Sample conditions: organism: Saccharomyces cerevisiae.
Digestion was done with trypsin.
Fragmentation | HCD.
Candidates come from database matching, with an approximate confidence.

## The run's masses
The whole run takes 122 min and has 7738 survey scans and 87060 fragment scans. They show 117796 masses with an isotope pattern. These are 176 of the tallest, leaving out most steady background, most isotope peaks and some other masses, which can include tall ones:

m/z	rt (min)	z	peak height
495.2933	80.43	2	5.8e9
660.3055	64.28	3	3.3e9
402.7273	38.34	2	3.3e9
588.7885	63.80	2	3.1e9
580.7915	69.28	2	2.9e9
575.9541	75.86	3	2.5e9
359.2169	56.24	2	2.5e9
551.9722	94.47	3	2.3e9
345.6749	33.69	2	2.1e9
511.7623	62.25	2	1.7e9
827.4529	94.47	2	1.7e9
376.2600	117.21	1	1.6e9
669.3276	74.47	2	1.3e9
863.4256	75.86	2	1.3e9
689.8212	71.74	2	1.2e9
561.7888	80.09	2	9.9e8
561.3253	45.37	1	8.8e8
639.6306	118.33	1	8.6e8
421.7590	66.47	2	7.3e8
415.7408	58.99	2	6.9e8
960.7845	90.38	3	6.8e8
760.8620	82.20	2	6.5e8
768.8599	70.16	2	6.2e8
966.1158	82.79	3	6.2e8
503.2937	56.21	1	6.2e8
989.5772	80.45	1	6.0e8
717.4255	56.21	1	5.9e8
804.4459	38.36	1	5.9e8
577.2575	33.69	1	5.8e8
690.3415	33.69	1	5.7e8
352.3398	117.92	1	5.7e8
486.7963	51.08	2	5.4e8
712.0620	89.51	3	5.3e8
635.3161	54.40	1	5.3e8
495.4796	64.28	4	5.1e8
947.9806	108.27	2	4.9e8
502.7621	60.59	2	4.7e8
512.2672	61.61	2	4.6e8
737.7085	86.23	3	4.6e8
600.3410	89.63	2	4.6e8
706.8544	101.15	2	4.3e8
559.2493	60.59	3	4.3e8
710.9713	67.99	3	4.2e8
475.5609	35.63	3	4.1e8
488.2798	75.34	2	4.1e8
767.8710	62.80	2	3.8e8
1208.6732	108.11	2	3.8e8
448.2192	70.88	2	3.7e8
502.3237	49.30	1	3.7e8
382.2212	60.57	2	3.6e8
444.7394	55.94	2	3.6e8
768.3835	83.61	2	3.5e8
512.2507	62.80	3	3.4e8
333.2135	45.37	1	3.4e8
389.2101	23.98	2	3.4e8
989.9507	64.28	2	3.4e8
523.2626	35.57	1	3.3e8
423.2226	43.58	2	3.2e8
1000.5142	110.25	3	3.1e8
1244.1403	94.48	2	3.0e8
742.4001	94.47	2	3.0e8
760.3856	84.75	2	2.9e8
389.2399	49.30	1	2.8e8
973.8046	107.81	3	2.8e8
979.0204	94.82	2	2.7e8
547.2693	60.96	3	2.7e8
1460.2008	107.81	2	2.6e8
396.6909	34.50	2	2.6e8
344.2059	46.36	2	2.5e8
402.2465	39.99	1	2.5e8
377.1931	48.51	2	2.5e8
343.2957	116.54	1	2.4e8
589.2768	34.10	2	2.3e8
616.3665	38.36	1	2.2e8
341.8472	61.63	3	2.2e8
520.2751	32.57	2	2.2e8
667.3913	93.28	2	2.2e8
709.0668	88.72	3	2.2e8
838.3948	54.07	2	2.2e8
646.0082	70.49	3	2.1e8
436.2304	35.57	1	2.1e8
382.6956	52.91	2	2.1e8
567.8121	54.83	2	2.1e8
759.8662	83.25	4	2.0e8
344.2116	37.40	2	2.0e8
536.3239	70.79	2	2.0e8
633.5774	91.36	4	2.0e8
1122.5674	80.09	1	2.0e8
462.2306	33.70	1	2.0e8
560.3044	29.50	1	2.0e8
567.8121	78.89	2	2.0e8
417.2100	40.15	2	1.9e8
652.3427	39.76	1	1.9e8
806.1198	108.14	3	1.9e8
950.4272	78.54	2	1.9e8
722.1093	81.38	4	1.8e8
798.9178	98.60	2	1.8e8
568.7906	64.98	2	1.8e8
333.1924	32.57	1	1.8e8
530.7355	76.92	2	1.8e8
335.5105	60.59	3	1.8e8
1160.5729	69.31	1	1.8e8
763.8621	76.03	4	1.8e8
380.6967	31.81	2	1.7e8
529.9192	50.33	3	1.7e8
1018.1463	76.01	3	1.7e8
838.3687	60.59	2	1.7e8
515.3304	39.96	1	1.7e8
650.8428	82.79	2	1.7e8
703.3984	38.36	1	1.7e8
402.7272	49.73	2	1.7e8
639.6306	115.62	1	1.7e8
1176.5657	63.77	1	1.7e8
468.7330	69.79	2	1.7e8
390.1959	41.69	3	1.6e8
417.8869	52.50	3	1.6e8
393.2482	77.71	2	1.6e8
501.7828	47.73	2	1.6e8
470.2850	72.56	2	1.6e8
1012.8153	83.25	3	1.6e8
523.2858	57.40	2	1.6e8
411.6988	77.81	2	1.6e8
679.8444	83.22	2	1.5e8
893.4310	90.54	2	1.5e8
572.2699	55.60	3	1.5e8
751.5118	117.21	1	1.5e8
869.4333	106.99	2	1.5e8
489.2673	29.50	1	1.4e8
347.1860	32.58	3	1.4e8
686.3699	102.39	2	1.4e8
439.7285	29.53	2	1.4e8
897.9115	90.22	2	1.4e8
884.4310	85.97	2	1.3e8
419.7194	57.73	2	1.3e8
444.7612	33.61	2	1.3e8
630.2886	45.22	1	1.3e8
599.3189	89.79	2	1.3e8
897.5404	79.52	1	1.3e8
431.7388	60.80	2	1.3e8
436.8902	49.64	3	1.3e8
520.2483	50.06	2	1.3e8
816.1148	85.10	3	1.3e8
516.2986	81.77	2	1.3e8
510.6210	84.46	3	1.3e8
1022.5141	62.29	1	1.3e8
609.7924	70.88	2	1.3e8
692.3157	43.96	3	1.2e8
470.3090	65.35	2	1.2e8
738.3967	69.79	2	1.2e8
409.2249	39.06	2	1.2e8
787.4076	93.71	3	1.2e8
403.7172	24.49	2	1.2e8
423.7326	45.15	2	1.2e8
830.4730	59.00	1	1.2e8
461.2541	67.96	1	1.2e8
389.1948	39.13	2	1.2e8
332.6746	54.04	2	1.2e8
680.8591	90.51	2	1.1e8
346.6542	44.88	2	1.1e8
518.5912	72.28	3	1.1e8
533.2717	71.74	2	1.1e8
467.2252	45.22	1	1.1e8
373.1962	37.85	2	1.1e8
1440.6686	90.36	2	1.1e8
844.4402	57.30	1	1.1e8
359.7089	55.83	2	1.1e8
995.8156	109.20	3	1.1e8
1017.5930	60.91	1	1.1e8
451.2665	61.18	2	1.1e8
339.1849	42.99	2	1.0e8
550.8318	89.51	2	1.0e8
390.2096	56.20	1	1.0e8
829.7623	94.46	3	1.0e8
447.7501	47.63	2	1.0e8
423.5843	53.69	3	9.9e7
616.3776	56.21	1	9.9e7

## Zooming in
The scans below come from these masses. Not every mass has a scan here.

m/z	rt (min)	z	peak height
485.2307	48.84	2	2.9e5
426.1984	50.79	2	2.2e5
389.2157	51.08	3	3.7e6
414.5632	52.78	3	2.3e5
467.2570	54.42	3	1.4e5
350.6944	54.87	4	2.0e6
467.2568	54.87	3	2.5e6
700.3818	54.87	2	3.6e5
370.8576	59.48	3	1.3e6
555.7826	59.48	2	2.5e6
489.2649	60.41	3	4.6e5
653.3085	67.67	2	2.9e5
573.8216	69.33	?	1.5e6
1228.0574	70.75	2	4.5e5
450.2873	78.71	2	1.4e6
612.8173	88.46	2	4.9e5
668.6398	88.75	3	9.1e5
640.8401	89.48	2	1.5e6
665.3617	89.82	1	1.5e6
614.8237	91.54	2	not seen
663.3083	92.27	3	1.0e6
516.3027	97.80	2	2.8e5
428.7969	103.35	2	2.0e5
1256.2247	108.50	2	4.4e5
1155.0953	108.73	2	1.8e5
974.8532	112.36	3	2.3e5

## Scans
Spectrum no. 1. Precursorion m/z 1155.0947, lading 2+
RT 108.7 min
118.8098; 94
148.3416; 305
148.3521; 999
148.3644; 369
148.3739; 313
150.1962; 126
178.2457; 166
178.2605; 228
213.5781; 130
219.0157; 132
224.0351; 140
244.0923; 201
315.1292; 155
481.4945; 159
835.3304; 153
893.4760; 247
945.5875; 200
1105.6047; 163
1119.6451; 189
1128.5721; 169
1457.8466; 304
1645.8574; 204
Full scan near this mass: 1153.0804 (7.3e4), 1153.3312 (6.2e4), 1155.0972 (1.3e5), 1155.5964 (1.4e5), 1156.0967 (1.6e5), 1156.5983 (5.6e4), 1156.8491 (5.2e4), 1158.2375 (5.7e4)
Assignments: 1457.8466 is y13; 244.0923 is b2; 945.5875 is y8; 315.1292 is b3; 835.3304 is b7-NH3
Interpretation: DQANEFFTSLPNPQLSLIFK
Confidence: low, 60%
Other contenders: anything else, low, 40%

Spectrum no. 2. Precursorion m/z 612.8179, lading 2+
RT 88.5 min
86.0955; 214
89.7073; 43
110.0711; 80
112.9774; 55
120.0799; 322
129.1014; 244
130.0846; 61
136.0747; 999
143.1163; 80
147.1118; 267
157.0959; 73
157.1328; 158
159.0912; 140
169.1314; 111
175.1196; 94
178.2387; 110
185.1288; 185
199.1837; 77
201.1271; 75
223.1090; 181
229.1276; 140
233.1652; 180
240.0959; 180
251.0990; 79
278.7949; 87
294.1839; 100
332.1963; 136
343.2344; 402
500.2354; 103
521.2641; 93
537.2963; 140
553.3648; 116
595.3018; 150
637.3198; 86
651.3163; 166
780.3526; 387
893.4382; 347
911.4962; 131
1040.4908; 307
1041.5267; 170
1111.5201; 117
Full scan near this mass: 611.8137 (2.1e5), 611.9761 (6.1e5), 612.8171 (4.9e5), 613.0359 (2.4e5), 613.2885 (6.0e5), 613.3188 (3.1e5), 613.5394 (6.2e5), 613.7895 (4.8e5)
Assignments: 780.3526 is y6; 893.4382 is y7; 120.0799 is Imm-F; 1040.4908 is y8; 147.1118 is y1; 129.1014 is y1-H2O; 86.0955 is Imm-L/I; 185.1288 is b2; 651.3163 is y5; 157.1328 is a2; 332.1963 is b3; 1111.5201 is y9; 294.1839 is y2; 130.0846 is y1-NH3
Interpretation: LAFLENQDFK
Confidence: high, 99%
Other contenders: none

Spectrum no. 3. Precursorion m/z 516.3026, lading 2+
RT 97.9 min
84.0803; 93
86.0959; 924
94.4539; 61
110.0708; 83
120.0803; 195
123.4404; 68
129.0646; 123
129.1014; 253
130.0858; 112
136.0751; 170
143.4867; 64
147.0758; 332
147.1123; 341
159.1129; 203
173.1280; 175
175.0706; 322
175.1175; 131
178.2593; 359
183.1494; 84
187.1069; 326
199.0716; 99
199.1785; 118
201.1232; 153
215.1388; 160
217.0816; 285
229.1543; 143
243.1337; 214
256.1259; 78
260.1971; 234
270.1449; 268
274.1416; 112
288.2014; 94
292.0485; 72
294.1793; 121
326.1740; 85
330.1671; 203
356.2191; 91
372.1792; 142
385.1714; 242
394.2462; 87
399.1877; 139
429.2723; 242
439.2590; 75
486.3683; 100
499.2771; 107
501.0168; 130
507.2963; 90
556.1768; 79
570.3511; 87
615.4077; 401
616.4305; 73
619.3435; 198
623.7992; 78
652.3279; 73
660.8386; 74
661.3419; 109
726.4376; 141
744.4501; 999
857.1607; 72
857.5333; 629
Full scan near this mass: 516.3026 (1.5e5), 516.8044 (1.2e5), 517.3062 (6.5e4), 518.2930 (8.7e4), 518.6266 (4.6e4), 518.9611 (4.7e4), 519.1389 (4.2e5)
Assignments: 744.4501 is y6; 86.0959 is Imm-L/I; 857.5333 is y7; 615.4077 is y5; 147.1123 is y1; 147.0758 is a2; 175.0706 is b2; 270.1449 is b3-H2O; 129.1014 is y1-H2O; 429.2723 is y7^2+; 260.1971 is y2; 243.1337 is internal LE; 330.1671 is internal SLE; 173.1280 is internal SL-CO; 215.1388 is internal LE-CO; 201.1232 is internal SL; 372.1792 is internal LEE; 726.4376 is y6-H2O; 399.1877 is b4-H2O; 130.0858 is y1-NH3; 486.3683 is y4; 84.0803 is Imm-K-NH3; 356.2191 is internal ELL; 507.2963 is precursor-H2O^2+
Interpretation: SSLEELLLK
Confidence: high, 99%
Other contenders: none

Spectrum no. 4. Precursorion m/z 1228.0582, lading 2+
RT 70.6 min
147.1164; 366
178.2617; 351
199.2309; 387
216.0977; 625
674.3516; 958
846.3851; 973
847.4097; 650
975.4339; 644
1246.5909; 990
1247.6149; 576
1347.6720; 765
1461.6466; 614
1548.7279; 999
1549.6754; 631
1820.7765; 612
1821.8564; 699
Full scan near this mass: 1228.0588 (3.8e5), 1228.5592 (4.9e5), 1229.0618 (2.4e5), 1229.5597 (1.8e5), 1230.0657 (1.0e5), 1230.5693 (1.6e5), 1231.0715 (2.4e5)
Assignments: 1548.7279 is y15; 1246.5909 is y12; 674.3516 is y6; 1347.6720 is y13; 975.4339 is y9; 216.0977 is b2
Interpretation: SQANSFSNASNTGTLEGDSANLNR
Confidence: fairly high, 90%
Other contenders: none

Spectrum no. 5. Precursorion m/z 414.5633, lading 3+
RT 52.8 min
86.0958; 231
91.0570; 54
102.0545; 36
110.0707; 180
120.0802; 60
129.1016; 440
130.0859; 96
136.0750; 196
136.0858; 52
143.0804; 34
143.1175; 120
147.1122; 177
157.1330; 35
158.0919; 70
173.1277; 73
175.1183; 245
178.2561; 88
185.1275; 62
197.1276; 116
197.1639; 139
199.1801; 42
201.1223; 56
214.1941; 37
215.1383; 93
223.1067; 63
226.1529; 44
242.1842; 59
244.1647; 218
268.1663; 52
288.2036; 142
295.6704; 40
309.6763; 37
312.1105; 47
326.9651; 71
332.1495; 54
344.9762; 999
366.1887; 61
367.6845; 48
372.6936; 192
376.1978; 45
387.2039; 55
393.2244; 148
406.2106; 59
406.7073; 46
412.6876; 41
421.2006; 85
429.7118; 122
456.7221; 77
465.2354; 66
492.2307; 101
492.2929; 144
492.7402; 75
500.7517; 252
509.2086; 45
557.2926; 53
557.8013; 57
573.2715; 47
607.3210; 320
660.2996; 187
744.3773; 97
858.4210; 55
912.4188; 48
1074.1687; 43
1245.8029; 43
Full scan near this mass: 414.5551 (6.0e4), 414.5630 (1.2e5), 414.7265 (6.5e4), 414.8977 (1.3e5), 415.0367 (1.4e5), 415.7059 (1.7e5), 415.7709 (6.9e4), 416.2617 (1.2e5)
Assignments: 607.3210 is y5; 500.7517 is y9^2+; 175.1183 is y1; 86.0958 is Imm-L/I; 372.6936 is y6^2+; 110.0707 is Imm-H; 393.2244 is y3; 492.2929 is y4; 429.7118 is y7^2+; 744.3773 is y6; 421.2006 is y7-NH3^2+; 456.7221 is y8-NH3^2+; 158.0919 is y1-NH3; 465.2354 is y8^2+; 120.0802 is Imm-F; 242.1842 is b2; 858.4210 is y7; 557.2926 is y10^2+; 376.1978 is y3-NH3; 214.1941 is a2
Interpretation: KIAANHDVFAR
Confidence: high, 99%
Other contenders: none

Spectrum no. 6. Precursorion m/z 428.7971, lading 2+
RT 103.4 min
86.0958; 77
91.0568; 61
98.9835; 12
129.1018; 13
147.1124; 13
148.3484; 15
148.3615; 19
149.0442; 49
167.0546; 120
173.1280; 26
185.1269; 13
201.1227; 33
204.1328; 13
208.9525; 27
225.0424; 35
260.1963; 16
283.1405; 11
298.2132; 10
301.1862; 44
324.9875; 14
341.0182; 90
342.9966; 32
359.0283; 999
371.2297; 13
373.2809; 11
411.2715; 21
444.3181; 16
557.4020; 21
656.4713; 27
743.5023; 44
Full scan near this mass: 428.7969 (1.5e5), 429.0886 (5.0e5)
Assignments: 86.0958 is Imm-L/I; 743.5023 is y7; 201.1227 is b2; 656.4713 is y6; 173.1280 is a2; 557.4020 is y5; 444.3181 is y4; 260.1963 is y2; 129.1018 is y1-H2O; 147.1124 is y1; 373.2809 is y3
Interpretation: LSVLALLK
Confidence: high, 99%
Other contenders: none

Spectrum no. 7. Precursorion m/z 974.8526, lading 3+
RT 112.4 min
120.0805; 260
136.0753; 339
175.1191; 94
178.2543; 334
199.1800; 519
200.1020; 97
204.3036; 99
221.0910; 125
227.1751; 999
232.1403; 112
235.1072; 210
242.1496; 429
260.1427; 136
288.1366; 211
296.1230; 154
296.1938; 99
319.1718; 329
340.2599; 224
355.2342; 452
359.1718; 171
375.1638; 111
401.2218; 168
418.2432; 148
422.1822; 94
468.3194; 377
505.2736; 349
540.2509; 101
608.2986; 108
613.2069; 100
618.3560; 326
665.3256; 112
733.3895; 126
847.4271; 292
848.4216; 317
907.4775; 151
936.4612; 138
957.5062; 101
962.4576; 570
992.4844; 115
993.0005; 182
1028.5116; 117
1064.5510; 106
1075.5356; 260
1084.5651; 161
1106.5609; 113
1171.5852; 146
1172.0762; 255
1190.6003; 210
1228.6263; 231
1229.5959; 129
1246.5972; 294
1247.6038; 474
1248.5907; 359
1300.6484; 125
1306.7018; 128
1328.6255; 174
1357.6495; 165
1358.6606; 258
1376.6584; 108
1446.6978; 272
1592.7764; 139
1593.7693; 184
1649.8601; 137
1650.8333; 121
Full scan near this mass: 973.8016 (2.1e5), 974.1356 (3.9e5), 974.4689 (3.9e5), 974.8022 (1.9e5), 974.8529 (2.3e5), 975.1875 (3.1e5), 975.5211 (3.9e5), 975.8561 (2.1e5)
Assignments: 227.1751 is b2; 199.1800 is a2; 355.2342 is internal LLQ; 242.1496 is internal LAG; 468.3194 is b4; 136.0753 is Imm-Y; 1075.5356 is y20-H2O^2+; 120.0805 is Imm-F; 340.2599 is b3; 401.2218 is internal LC[+71.0371]L; 1084.5651 is y20^2+; 296.1230 is y3; 1171.5852 is y21^2+; 936.4612 is y9; 1649.8601 is y15; 1306.7018 is y12; 992.4844 is y18^2+; 1064.5510 is y10
Interpretation: ILLQLC[+71.0371]LAGNYTLEEIKHVFTGVYGG
Confidence: fairly high, 90%
Other contenders: none
Probably co-isolated: YAFSALFANDNLFAQGNIDNDLSVSGR [z=3] - 175.1191 is y1; 232.1403 is y2; 235.1072 is b2; 319.1718 is y3; 418.2432 is y4; 505.2736 is y5; 540.2509 is b5; 618.3560 is y6; 733.3895 is y7; 847.4271 is y8; 962.4576 is y9; 1592.7764 is y15

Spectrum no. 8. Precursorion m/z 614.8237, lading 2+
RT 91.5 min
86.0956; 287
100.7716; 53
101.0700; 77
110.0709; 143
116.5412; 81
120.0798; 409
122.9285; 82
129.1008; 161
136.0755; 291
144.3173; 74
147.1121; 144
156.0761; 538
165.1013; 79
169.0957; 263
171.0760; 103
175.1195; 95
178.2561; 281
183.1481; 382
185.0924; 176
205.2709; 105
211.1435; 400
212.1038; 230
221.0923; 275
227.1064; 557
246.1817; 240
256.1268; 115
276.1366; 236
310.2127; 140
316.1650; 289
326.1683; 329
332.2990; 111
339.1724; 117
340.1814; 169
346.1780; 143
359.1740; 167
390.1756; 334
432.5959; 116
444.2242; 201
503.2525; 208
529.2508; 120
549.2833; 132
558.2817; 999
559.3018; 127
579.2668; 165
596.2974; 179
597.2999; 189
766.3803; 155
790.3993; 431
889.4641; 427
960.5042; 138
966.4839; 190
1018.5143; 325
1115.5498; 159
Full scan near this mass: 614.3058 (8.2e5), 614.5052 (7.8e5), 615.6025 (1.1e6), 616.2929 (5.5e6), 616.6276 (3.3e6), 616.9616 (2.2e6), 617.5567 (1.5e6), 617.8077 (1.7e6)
Assignments: 558.2817 is y9^2+; 156.0761 is y1; 790.3993 is y6; 889.4641 is y7; 211.1435 is b2; 183.1481 is a2; 390.1756 is y3; 326.1683 is internal PEV; 1018.5143 is y8; 136.0755 is Imm-Y; 86.0956 is Imm-L/I; 503.2525 is y4; 340.1814 is b3; 1115.5498 is y9; 110.0709 is Imm-H; 549.2833 is y9-H2O^2+
Interpretation: LPEVC[+71.0371]ILYAH
Confidence: fairly high, 90%
Other contenders: none

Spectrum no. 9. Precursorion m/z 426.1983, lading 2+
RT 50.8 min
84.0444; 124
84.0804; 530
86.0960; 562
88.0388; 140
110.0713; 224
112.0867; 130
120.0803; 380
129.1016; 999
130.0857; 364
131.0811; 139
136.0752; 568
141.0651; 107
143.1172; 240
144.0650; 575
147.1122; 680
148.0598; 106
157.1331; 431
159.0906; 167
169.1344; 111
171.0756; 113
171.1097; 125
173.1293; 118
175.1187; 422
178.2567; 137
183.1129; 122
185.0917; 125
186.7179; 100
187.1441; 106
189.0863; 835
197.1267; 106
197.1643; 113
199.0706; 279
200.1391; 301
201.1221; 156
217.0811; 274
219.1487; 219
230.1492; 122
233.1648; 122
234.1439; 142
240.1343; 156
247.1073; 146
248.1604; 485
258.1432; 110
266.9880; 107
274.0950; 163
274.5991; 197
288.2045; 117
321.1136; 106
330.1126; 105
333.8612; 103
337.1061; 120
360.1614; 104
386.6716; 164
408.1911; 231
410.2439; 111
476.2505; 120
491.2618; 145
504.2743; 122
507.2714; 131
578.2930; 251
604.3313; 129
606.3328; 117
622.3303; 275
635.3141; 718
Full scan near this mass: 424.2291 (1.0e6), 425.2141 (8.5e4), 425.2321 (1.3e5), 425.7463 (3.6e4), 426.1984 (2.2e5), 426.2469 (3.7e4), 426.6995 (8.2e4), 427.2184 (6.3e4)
Assignments: 129.1016 is y1-H2O; 189.0863 is a2; 635.3141 is y6; 147.1122 is y1; 84.0804 is Imm-K-NH3; 248.1604 is y2; 130.0857 is y1-NH3; 199.0706 is b2-H2O; 217.0811 is b2; 578.2930 is y5; 159.0906 is Imm-W; 491.2618 is y4; 88.0388 is a1; 230.1492 is y2-H2O
Interpretation: DTGSGWTK
Confidence: fairly high, 95%
Other contenders: none

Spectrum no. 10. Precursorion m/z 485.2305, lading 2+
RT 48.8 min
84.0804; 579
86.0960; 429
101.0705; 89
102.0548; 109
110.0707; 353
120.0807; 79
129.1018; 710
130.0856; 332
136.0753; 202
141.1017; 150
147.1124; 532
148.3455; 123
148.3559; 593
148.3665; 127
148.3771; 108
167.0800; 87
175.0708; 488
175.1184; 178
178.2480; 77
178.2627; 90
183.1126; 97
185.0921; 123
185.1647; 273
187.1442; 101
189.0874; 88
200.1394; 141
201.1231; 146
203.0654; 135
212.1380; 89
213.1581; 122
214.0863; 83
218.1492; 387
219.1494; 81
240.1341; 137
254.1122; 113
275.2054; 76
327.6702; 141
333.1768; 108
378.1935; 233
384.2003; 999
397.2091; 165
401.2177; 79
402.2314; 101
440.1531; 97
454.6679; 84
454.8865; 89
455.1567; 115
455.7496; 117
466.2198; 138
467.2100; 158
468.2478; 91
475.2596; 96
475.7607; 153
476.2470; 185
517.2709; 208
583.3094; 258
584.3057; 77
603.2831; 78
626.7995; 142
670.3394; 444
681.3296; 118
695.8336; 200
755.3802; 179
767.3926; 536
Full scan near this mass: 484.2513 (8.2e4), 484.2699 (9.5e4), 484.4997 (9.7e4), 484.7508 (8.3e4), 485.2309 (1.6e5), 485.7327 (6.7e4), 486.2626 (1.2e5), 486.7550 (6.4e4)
Assignments: 384.2003 is y7^2+; 129.1018 is y1-H2O; 84.0804 is Imm-K-NH3; 767.3926 is y7; 147.1124 is y1; 175.0708 is a2; 670.3394 is y6; 130.0856 is y1-NH3; 583.3094 is y5; 136.0753 is Imm-Y; 397.2091 is y3; 203.0654 is b2
Interpretation: DSPSSVSYK
Confidence: fairly high, 85%
Other contenders: anything else, very low, 15%

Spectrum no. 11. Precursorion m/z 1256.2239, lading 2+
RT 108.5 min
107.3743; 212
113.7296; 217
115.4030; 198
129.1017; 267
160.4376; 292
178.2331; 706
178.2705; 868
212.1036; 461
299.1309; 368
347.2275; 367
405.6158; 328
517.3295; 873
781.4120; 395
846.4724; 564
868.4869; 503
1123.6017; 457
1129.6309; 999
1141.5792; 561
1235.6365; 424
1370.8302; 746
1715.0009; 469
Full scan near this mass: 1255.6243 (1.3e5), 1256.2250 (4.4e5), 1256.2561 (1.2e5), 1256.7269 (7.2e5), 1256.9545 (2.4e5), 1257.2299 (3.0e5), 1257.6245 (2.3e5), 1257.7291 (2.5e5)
Assignments: 517.3295 is y5; 1370.8302 is y14; 868.4869 is b9; 1715.0009 is y18; 1123.6017 is b12-H2O; 347.2275 is y3; 129.1017 is y1-H2O
Interpretation: GKPNSTVLATTAGALGLLTLDGIISK
Confidence: low, 60%
Other contenders: anything else, low, 40%

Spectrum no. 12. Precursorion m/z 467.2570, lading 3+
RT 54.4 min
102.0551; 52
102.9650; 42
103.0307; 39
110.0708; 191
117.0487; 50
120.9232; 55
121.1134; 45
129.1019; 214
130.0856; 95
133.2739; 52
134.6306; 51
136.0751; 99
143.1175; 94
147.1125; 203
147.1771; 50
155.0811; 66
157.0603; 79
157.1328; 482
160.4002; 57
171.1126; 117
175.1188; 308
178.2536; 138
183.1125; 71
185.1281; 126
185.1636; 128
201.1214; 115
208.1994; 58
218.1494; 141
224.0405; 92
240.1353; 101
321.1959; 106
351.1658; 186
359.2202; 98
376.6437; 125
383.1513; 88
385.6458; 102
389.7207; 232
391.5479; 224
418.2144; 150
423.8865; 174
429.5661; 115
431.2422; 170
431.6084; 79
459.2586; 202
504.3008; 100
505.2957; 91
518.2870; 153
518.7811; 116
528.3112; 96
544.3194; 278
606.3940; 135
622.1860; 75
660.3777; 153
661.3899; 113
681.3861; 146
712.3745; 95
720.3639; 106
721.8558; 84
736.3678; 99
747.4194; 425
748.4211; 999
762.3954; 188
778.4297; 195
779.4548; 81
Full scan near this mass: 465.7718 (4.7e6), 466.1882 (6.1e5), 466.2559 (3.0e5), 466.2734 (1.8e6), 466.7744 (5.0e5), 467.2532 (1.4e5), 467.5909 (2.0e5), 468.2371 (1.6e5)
Assignments: 175.1188 is y1; 544.3194 is y4; 389.7207 is y6^2+; 778.4297 is y6; 110.0708 is Imm-H; 431.2422 is y3; 681.3861 is y5; 201.1214 is b2; 183.1125 is b2-H2O
Interpretation: ISHGNLPHLQQR
Confidence: high, 99%
Other contenders: none

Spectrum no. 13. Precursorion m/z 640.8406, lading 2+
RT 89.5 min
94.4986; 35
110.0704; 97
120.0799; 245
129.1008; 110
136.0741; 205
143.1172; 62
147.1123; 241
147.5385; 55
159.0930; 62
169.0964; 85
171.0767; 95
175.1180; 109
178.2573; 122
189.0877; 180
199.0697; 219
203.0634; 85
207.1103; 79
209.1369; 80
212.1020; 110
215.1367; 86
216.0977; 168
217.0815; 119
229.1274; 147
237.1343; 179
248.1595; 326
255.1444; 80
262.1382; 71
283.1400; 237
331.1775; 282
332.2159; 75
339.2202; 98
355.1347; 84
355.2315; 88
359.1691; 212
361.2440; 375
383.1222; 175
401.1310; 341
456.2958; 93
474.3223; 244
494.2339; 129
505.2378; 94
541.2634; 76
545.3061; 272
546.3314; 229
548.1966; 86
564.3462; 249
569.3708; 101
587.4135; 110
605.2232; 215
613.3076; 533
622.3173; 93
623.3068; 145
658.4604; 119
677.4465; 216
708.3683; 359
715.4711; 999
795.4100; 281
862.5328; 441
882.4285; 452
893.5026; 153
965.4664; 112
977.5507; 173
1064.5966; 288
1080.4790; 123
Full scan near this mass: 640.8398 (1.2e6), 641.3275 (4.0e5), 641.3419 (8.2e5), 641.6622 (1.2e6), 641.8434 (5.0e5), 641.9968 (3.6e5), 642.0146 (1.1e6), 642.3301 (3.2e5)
Assignments: 715.4711 is y7; 862.5328 is y8; 361.2440 is y3; 401.1310 is b4-H2O; 248.1595 is y2; 1064.5966 is y10; 120.0799 is Imm-F; 474.3223 is y4; 147.1123 is y1; 199.0697 is b2-H2O; 605.2232 is b6-H2O; 189.0877 is a2; 217.0815 is b2; 129.1008 is y1-H2O; 587.4135 is y5; 355.2315 is internal GAII; 548.1966 is b5-H2O
Interpretation: ESSDFGAIILTK
Confidence: high, 99%
Other contenders: none

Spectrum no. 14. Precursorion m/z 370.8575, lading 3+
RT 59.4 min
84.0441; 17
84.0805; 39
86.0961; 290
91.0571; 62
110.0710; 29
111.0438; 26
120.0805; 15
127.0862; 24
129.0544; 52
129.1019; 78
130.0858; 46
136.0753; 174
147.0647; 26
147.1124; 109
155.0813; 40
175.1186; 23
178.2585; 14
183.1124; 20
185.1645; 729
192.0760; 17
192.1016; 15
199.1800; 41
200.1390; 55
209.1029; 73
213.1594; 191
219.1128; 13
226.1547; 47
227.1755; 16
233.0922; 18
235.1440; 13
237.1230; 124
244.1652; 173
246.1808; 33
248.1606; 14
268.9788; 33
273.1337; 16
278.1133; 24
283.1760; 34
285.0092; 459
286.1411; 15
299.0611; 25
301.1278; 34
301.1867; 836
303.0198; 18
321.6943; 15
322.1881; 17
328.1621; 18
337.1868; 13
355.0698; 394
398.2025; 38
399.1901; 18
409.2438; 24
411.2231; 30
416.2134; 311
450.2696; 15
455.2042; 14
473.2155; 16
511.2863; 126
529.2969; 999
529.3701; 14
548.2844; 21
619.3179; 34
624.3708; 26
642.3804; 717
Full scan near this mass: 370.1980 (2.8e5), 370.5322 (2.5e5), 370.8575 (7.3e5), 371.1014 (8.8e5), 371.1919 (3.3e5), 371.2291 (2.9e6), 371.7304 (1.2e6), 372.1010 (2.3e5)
Assignments: 86.0961 is Imm-L/I; 136.0753 is Imm-Y; 237.1230 is a2; 147.1124 is y1; 129.1019 is y1-H2O; 130.0858 is y1-NH3; 84.0805 is Imm-K-NH3; 619.3179 is y5; 411.2231 is y3; 110.0710 is Imm-H; 548.2844 is y4; 248.1606 is y2
Interpretation: TYNLAHYTK
Confidence: fairly high, 90%
Other contenders: none

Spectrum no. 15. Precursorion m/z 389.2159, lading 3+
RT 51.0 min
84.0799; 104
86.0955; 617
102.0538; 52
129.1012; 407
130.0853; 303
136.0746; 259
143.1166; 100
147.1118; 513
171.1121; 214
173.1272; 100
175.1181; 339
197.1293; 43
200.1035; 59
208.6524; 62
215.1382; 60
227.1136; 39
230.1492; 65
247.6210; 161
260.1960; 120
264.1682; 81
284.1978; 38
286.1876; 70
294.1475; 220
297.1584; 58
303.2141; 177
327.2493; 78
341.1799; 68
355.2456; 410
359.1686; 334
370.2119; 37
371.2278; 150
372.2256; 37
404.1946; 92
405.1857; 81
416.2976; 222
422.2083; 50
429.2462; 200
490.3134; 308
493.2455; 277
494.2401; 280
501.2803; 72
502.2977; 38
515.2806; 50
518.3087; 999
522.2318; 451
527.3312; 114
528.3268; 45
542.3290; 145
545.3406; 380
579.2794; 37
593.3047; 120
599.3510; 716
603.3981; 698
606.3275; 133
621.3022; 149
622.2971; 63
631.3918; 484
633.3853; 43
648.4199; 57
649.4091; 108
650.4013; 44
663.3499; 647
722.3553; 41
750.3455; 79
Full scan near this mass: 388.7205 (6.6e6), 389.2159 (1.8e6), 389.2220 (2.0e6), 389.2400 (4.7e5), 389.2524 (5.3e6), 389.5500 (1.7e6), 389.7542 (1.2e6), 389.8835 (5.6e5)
Assignments: 86.0955 is Imm-L/I; 522.2318 is b4; 545.3406 is y4; 175.1181 is y1; 359.1686 is b3; 136.0746 is Imm-Y; 416.2976 is y3; 303.2141 is y2; 371.2278 is internal ELK; 621.3022 is b5; 593.3047 is a5; 527.3312 is y4-H2O; 84.0799 is Imm-K-NH3; 264.1682 is y4-H2O^2+; 750.3455 is b6; 286.1876 is y2-NH3; 208.6524 is y3^2+; 102.0538 is Imm-E; 227.1136 is b2-NH3
Interpretation: SRDYVELKR
Confidence: high, 99%
Other contenders: none

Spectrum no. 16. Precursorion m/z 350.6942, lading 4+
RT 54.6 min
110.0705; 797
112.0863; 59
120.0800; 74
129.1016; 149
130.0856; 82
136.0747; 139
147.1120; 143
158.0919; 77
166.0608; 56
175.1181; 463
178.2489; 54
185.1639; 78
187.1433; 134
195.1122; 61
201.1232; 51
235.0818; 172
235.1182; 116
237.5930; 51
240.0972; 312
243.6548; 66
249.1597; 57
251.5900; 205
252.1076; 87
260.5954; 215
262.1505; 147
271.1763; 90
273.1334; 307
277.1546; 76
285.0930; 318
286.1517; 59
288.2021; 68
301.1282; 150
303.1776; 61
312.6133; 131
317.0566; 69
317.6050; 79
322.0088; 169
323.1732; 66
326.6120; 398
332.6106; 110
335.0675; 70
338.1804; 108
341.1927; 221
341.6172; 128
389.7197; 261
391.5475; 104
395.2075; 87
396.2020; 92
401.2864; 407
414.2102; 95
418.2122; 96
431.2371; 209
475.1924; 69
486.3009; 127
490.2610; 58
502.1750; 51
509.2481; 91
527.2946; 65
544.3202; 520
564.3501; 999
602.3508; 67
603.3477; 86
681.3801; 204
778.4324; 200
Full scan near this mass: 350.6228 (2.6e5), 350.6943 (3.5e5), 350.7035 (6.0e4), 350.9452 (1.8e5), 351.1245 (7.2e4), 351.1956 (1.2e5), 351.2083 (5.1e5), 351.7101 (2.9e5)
Same neutral mass as scan 12, in a different charge state and at about the same time. The peaks in common include scan 12's b2, y1, y3, y4, y5, y6 and y6^2+.
Assignments: 110.0705 is Imm-H; 544.3202 is y4; 175.1181 is y1; 389.7197 is y6^2+; 341.1927 is y5^2+; 431.2371 is y3; 681.3801 is y5; 778.4324 is y6; 338.1804 is b3; 414.2102 is y3-NH3; 509.2481 is b5; 395.2075 is b4; 158.0919 is y1-NH3; 527.2946 is y4-NH3; 303.1776 is y2; 112.0863 is Imm-R-NH3; 286.1517 is b8^3+; 201.1232 is b2
Interpretation: ISHGNLPHLQQR
Confidence: high, 99%
Other contenders: none

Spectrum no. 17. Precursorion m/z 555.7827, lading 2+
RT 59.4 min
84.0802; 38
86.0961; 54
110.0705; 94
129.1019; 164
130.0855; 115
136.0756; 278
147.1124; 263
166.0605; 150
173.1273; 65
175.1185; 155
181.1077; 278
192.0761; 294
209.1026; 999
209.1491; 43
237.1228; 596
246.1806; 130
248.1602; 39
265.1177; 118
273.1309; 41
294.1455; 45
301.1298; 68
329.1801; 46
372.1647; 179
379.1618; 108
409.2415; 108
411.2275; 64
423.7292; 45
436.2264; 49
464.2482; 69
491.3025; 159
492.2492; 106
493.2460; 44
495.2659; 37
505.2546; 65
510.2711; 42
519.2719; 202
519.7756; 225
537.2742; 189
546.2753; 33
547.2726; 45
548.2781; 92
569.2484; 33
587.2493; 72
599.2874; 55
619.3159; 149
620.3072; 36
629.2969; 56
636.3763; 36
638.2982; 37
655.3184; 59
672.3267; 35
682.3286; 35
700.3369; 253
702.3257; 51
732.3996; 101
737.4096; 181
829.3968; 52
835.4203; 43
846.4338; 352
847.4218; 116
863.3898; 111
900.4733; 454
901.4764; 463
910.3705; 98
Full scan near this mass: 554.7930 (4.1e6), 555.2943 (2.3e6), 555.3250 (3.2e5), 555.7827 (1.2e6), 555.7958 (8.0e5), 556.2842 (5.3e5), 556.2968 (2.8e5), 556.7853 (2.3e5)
The same neutral mass as scan 14, in a different charge state and at about the same time. Shared peaks include scan 14's y1, y2, y3, y4 and y5.
Assignments: 237.1228 is a2; 846.4338 is y7; 136.0756 is Imm-Y; 147.1124 is y1; 700.3369 is b6; 372.1647 is internal AHY; 129.1019 is y1-H2O; 619.3159 is y5; 265.1177 is b2; 130.0855 is y1-NH3; 863.3898 is b7; 379.1618 is b3; 492.2492 is b4; 732.3996 is y6; 110.0705 is Imm-H; 548.2781 is y4; 464.2482 is a4; 505.2546 is y8^2+; 411.2275 is y3; 86.0961 is Imm-L/I; 436.2264 is internal NLAH; 423.7292 is y7^2+; 547.2726 is precursor-NH3^2+; 248.1602 is y2; 84.0802 is Imm-K-NH3; 682.3286 is b6-H2O
Interpretation: TYNLAHYTK
Confidence: high, 99%
Other contenders: none

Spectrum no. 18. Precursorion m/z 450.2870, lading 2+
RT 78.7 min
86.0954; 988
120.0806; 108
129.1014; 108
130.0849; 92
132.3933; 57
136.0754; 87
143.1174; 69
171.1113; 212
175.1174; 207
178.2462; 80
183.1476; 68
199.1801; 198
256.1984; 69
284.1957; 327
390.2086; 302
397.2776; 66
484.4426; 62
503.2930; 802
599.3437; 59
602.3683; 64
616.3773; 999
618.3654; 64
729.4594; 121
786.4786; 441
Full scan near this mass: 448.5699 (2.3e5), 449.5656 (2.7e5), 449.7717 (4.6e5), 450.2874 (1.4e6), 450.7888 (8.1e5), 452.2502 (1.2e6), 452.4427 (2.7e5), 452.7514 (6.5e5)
Assignments: 616.3773 is y5; 86.0954 is Imm-L/I; 503.2930 is y4; 786.4786 is y7; 284.1957 is b3; 390.2086 is y3; 171.1113 is b2; 175.1174 is y1; 729.4594 is y6; 256.1984 is a3; 143.1174 is a2; 397.2776 is b4; 599.3437 is y5-NH3
Interpretation: LGIILTNR
Confidence: high, 99%
Other contenders: none

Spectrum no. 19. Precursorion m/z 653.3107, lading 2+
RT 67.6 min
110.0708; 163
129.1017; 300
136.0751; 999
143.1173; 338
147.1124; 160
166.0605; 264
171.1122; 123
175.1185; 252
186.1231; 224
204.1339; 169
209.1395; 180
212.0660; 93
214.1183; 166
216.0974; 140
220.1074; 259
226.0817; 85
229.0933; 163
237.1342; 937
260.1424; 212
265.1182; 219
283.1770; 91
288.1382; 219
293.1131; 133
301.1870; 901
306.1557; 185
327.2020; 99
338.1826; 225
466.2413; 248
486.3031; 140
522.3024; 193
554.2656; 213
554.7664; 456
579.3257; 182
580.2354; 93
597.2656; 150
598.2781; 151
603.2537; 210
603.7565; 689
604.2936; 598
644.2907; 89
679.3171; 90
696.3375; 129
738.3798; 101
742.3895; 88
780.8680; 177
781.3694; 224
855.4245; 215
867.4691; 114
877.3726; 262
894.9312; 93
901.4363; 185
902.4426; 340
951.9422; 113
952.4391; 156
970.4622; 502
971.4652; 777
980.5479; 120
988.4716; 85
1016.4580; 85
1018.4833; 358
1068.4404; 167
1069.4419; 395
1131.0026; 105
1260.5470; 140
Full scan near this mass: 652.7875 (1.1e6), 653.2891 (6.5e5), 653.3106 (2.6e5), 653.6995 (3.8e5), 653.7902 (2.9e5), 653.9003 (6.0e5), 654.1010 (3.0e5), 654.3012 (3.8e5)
Assignments: 136.0751 is Imm-Y; 1018.4833 is y9; 129.1017 is y1-H2O; 288.1382 is b2; 855.4245 is y8; 260.1424 is a2; 147.1124 is y1; 598.2781 is y5
Interpretation: LC[+71.0371]YSAVSNYSK
Confidence: fairly high, 90%
Other contenders: none

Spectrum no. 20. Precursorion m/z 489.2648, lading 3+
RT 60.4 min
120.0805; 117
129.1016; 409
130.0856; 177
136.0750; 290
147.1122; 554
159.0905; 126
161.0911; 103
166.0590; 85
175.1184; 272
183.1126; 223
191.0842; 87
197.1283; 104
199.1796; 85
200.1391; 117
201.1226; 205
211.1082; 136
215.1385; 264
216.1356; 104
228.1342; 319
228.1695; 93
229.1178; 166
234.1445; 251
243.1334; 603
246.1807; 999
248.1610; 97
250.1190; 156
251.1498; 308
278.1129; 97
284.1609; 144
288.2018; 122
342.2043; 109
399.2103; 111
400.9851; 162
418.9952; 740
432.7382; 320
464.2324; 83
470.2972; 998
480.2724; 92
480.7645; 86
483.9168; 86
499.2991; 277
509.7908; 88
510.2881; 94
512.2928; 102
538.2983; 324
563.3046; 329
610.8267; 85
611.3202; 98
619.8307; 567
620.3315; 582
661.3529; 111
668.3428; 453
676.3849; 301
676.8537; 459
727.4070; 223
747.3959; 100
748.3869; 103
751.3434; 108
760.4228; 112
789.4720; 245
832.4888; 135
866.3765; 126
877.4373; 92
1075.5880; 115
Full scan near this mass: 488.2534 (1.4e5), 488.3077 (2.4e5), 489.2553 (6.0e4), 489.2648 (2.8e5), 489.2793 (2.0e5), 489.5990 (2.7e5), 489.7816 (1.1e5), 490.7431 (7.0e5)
Assignments: 620.3315 is y10^2+ isotope; 619.8307 is y10^2+; 147.1122 is y1; 676.8537 is y11^2+; 668.3428 is y11-NH3^2+; 129.1016 is y1-H2O; 538.2983 is y9^2+; 228.1342 is b2; 136.0750 is Imm-Y; 234.1445 is y2; 130.0856 is y1-NH3; 211.1082 is b2-NH3; 832.4888 is y7; 159.0905 is Imm-W; 200.1391 is a2; 1075.5880 is y9; 216.1356 is y2-H2O; 611.3202 is y10-NH3^2+; 510.2881 is y8^2+ isotope; 509.7908 is y8^2+; 610.8267 is y10-H2O^2+
Interpretation: LNYGWDKKNISK
Confidence: high, 99%
Other contenders: none

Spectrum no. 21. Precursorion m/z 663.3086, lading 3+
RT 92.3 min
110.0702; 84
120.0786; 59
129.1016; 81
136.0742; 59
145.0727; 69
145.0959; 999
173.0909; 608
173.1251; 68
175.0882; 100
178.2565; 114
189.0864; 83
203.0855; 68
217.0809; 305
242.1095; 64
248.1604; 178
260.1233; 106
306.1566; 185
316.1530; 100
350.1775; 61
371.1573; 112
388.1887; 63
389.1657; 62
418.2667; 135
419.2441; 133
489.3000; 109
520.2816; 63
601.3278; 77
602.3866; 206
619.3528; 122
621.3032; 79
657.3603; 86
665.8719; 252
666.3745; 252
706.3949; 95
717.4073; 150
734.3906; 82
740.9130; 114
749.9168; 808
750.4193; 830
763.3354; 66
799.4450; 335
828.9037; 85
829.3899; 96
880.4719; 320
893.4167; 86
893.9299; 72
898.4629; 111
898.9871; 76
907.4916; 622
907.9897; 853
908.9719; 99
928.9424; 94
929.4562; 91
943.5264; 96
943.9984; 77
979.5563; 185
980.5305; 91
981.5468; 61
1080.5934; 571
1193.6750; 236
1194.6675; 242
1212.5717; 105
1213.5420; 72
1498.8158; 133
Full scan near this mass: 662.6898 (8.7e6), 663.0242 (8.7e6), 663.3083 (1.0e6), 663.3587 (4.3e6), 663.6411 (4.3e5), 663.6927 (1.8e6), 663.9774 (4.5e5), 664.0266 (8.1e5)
Assignments: 666.3745 is y6; 175.0882 is a2; 928.9424 is y16^2+; 893.4167 is y15^2+; 828.9037 is y14^2+; 110.0702 is Imm-H; 129.1016 is y1-H2O; 203.0855 is b2; 136.0742 is Imm-Y; 120.0786 is Imm-F
Interpretation: MAEIEGFHYEDTLTGFK
Confidence: fairly high, 90%
Other contenders: none

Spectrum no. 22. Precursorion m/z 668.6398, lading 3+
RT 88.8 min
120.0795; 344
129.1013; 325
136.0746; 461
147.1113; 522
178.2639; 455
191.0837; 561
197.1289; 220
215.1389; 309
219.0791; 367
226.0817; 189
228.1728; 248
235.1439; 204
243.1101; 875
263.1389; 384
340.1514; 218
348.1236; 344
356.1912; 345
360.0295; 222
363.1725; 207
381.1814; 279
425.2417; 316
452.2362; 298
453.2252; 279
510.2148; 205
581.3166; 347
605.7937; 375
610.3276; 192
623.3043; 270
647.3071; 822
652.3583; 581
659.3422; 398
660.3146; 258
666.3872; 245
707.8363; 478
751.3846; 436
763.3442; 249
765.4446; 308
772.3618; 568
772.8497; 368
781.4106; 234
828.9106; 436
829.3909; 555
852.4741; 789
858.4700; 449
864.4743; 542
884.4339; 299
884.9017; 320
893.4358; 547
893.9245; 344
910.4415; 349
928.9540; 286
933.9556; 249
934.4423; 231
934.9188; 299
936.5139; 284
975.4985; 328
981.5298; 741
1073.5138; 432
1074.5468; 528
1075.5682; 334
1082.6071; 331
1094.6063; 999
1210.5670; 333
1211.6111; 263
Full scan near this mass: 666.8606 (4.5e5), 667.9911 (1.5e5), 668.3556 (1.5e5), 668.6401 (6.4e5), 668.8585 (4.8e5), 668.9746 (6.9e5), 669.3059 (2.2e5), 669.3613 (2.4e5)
Relative to scan 21, the neutral mass is about 15.99 Da heavier. The peaks in common include scan 21's y6, y14^2+, y15^2+ and y16^2+. Shifted by that mass: scan 21's b2 to 219.0791.
Assignments: 647.3071 is precursor-CH4SO^3+; 772.3618 is y13^2+; 191.0837 is a2; 893.4358 is y15^2+; 147.1113 is y1; 707.8363 is y12^2+; 136.0746 is Imm-Y; 828.9106 is y14^2+; 1073.5138 is y9; 605.7937 is y10^2+; 219.0791 is b2; 910.4415 is y8; 120.0795 is Imm-F; 348.1236 is b3; 1210.5670 is y10; 129.1013 is y1-H2O; 884.9017 is y15-NH3^2+; 928.9540 is y16^2+; 763.3442 is y13-H2O^2+; 666.3872 is y6; 781.4106 is y7
Interpretation: M[+15.9949]AEIEGFHYEDTLTGFK
Confidence: high, 99%
Other contenders: none

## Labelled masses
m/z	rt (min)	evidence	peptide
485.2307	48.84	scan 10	DSPSSVSYK
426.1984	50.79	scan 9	DTGSGWTK
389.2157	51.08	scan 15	SRDYVELKR
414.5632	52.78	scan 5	KIAANHDVFAR
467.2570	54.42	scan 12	ISHGNLPHLQQR
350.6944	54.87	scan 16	ISHGNLPHLQQR
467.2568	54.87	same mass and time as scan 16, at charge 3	ISHGNLPHLQQR
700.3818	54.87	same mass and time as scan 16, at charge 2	ISHGNLPHLQQR
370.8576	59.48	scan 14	TYNLAHYTK
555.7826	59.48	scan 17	TYNLAHYTK
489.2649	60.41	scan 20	LNYGWDKKNISK
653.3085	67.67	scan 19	LC[+71.0371]YSAVSNYSK
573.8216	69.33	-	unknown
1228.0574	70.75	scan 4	SQANSFSNASNTGTLEGDSANLNR
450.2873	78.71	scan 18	LGIILTNR
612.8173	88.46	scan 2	LAFLENQDFK
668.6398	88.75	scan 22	M[+15.9949]AEIEGFHYEDTLTGFK
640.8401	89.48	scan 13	ESSDFGAIILTK
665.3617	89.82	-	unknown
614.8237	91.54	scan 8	LPEVC[+71.0371]ILYAH
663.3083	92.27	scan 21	MAEIEGFHYEDTLTGFK
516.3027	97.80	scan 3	SSLEELLLK
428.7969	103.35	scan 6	LSVLALLK
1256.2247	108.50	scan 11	GKPNSTVLATTAGALGLLTLDGIISK (uncertain)
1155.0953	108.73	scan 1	DQANEFFTSLPNPQLSLIFK (uncertain)
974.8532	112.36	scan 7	ILLQLC[+71.0371]LAGNYTLEEIKHVFTGVYGG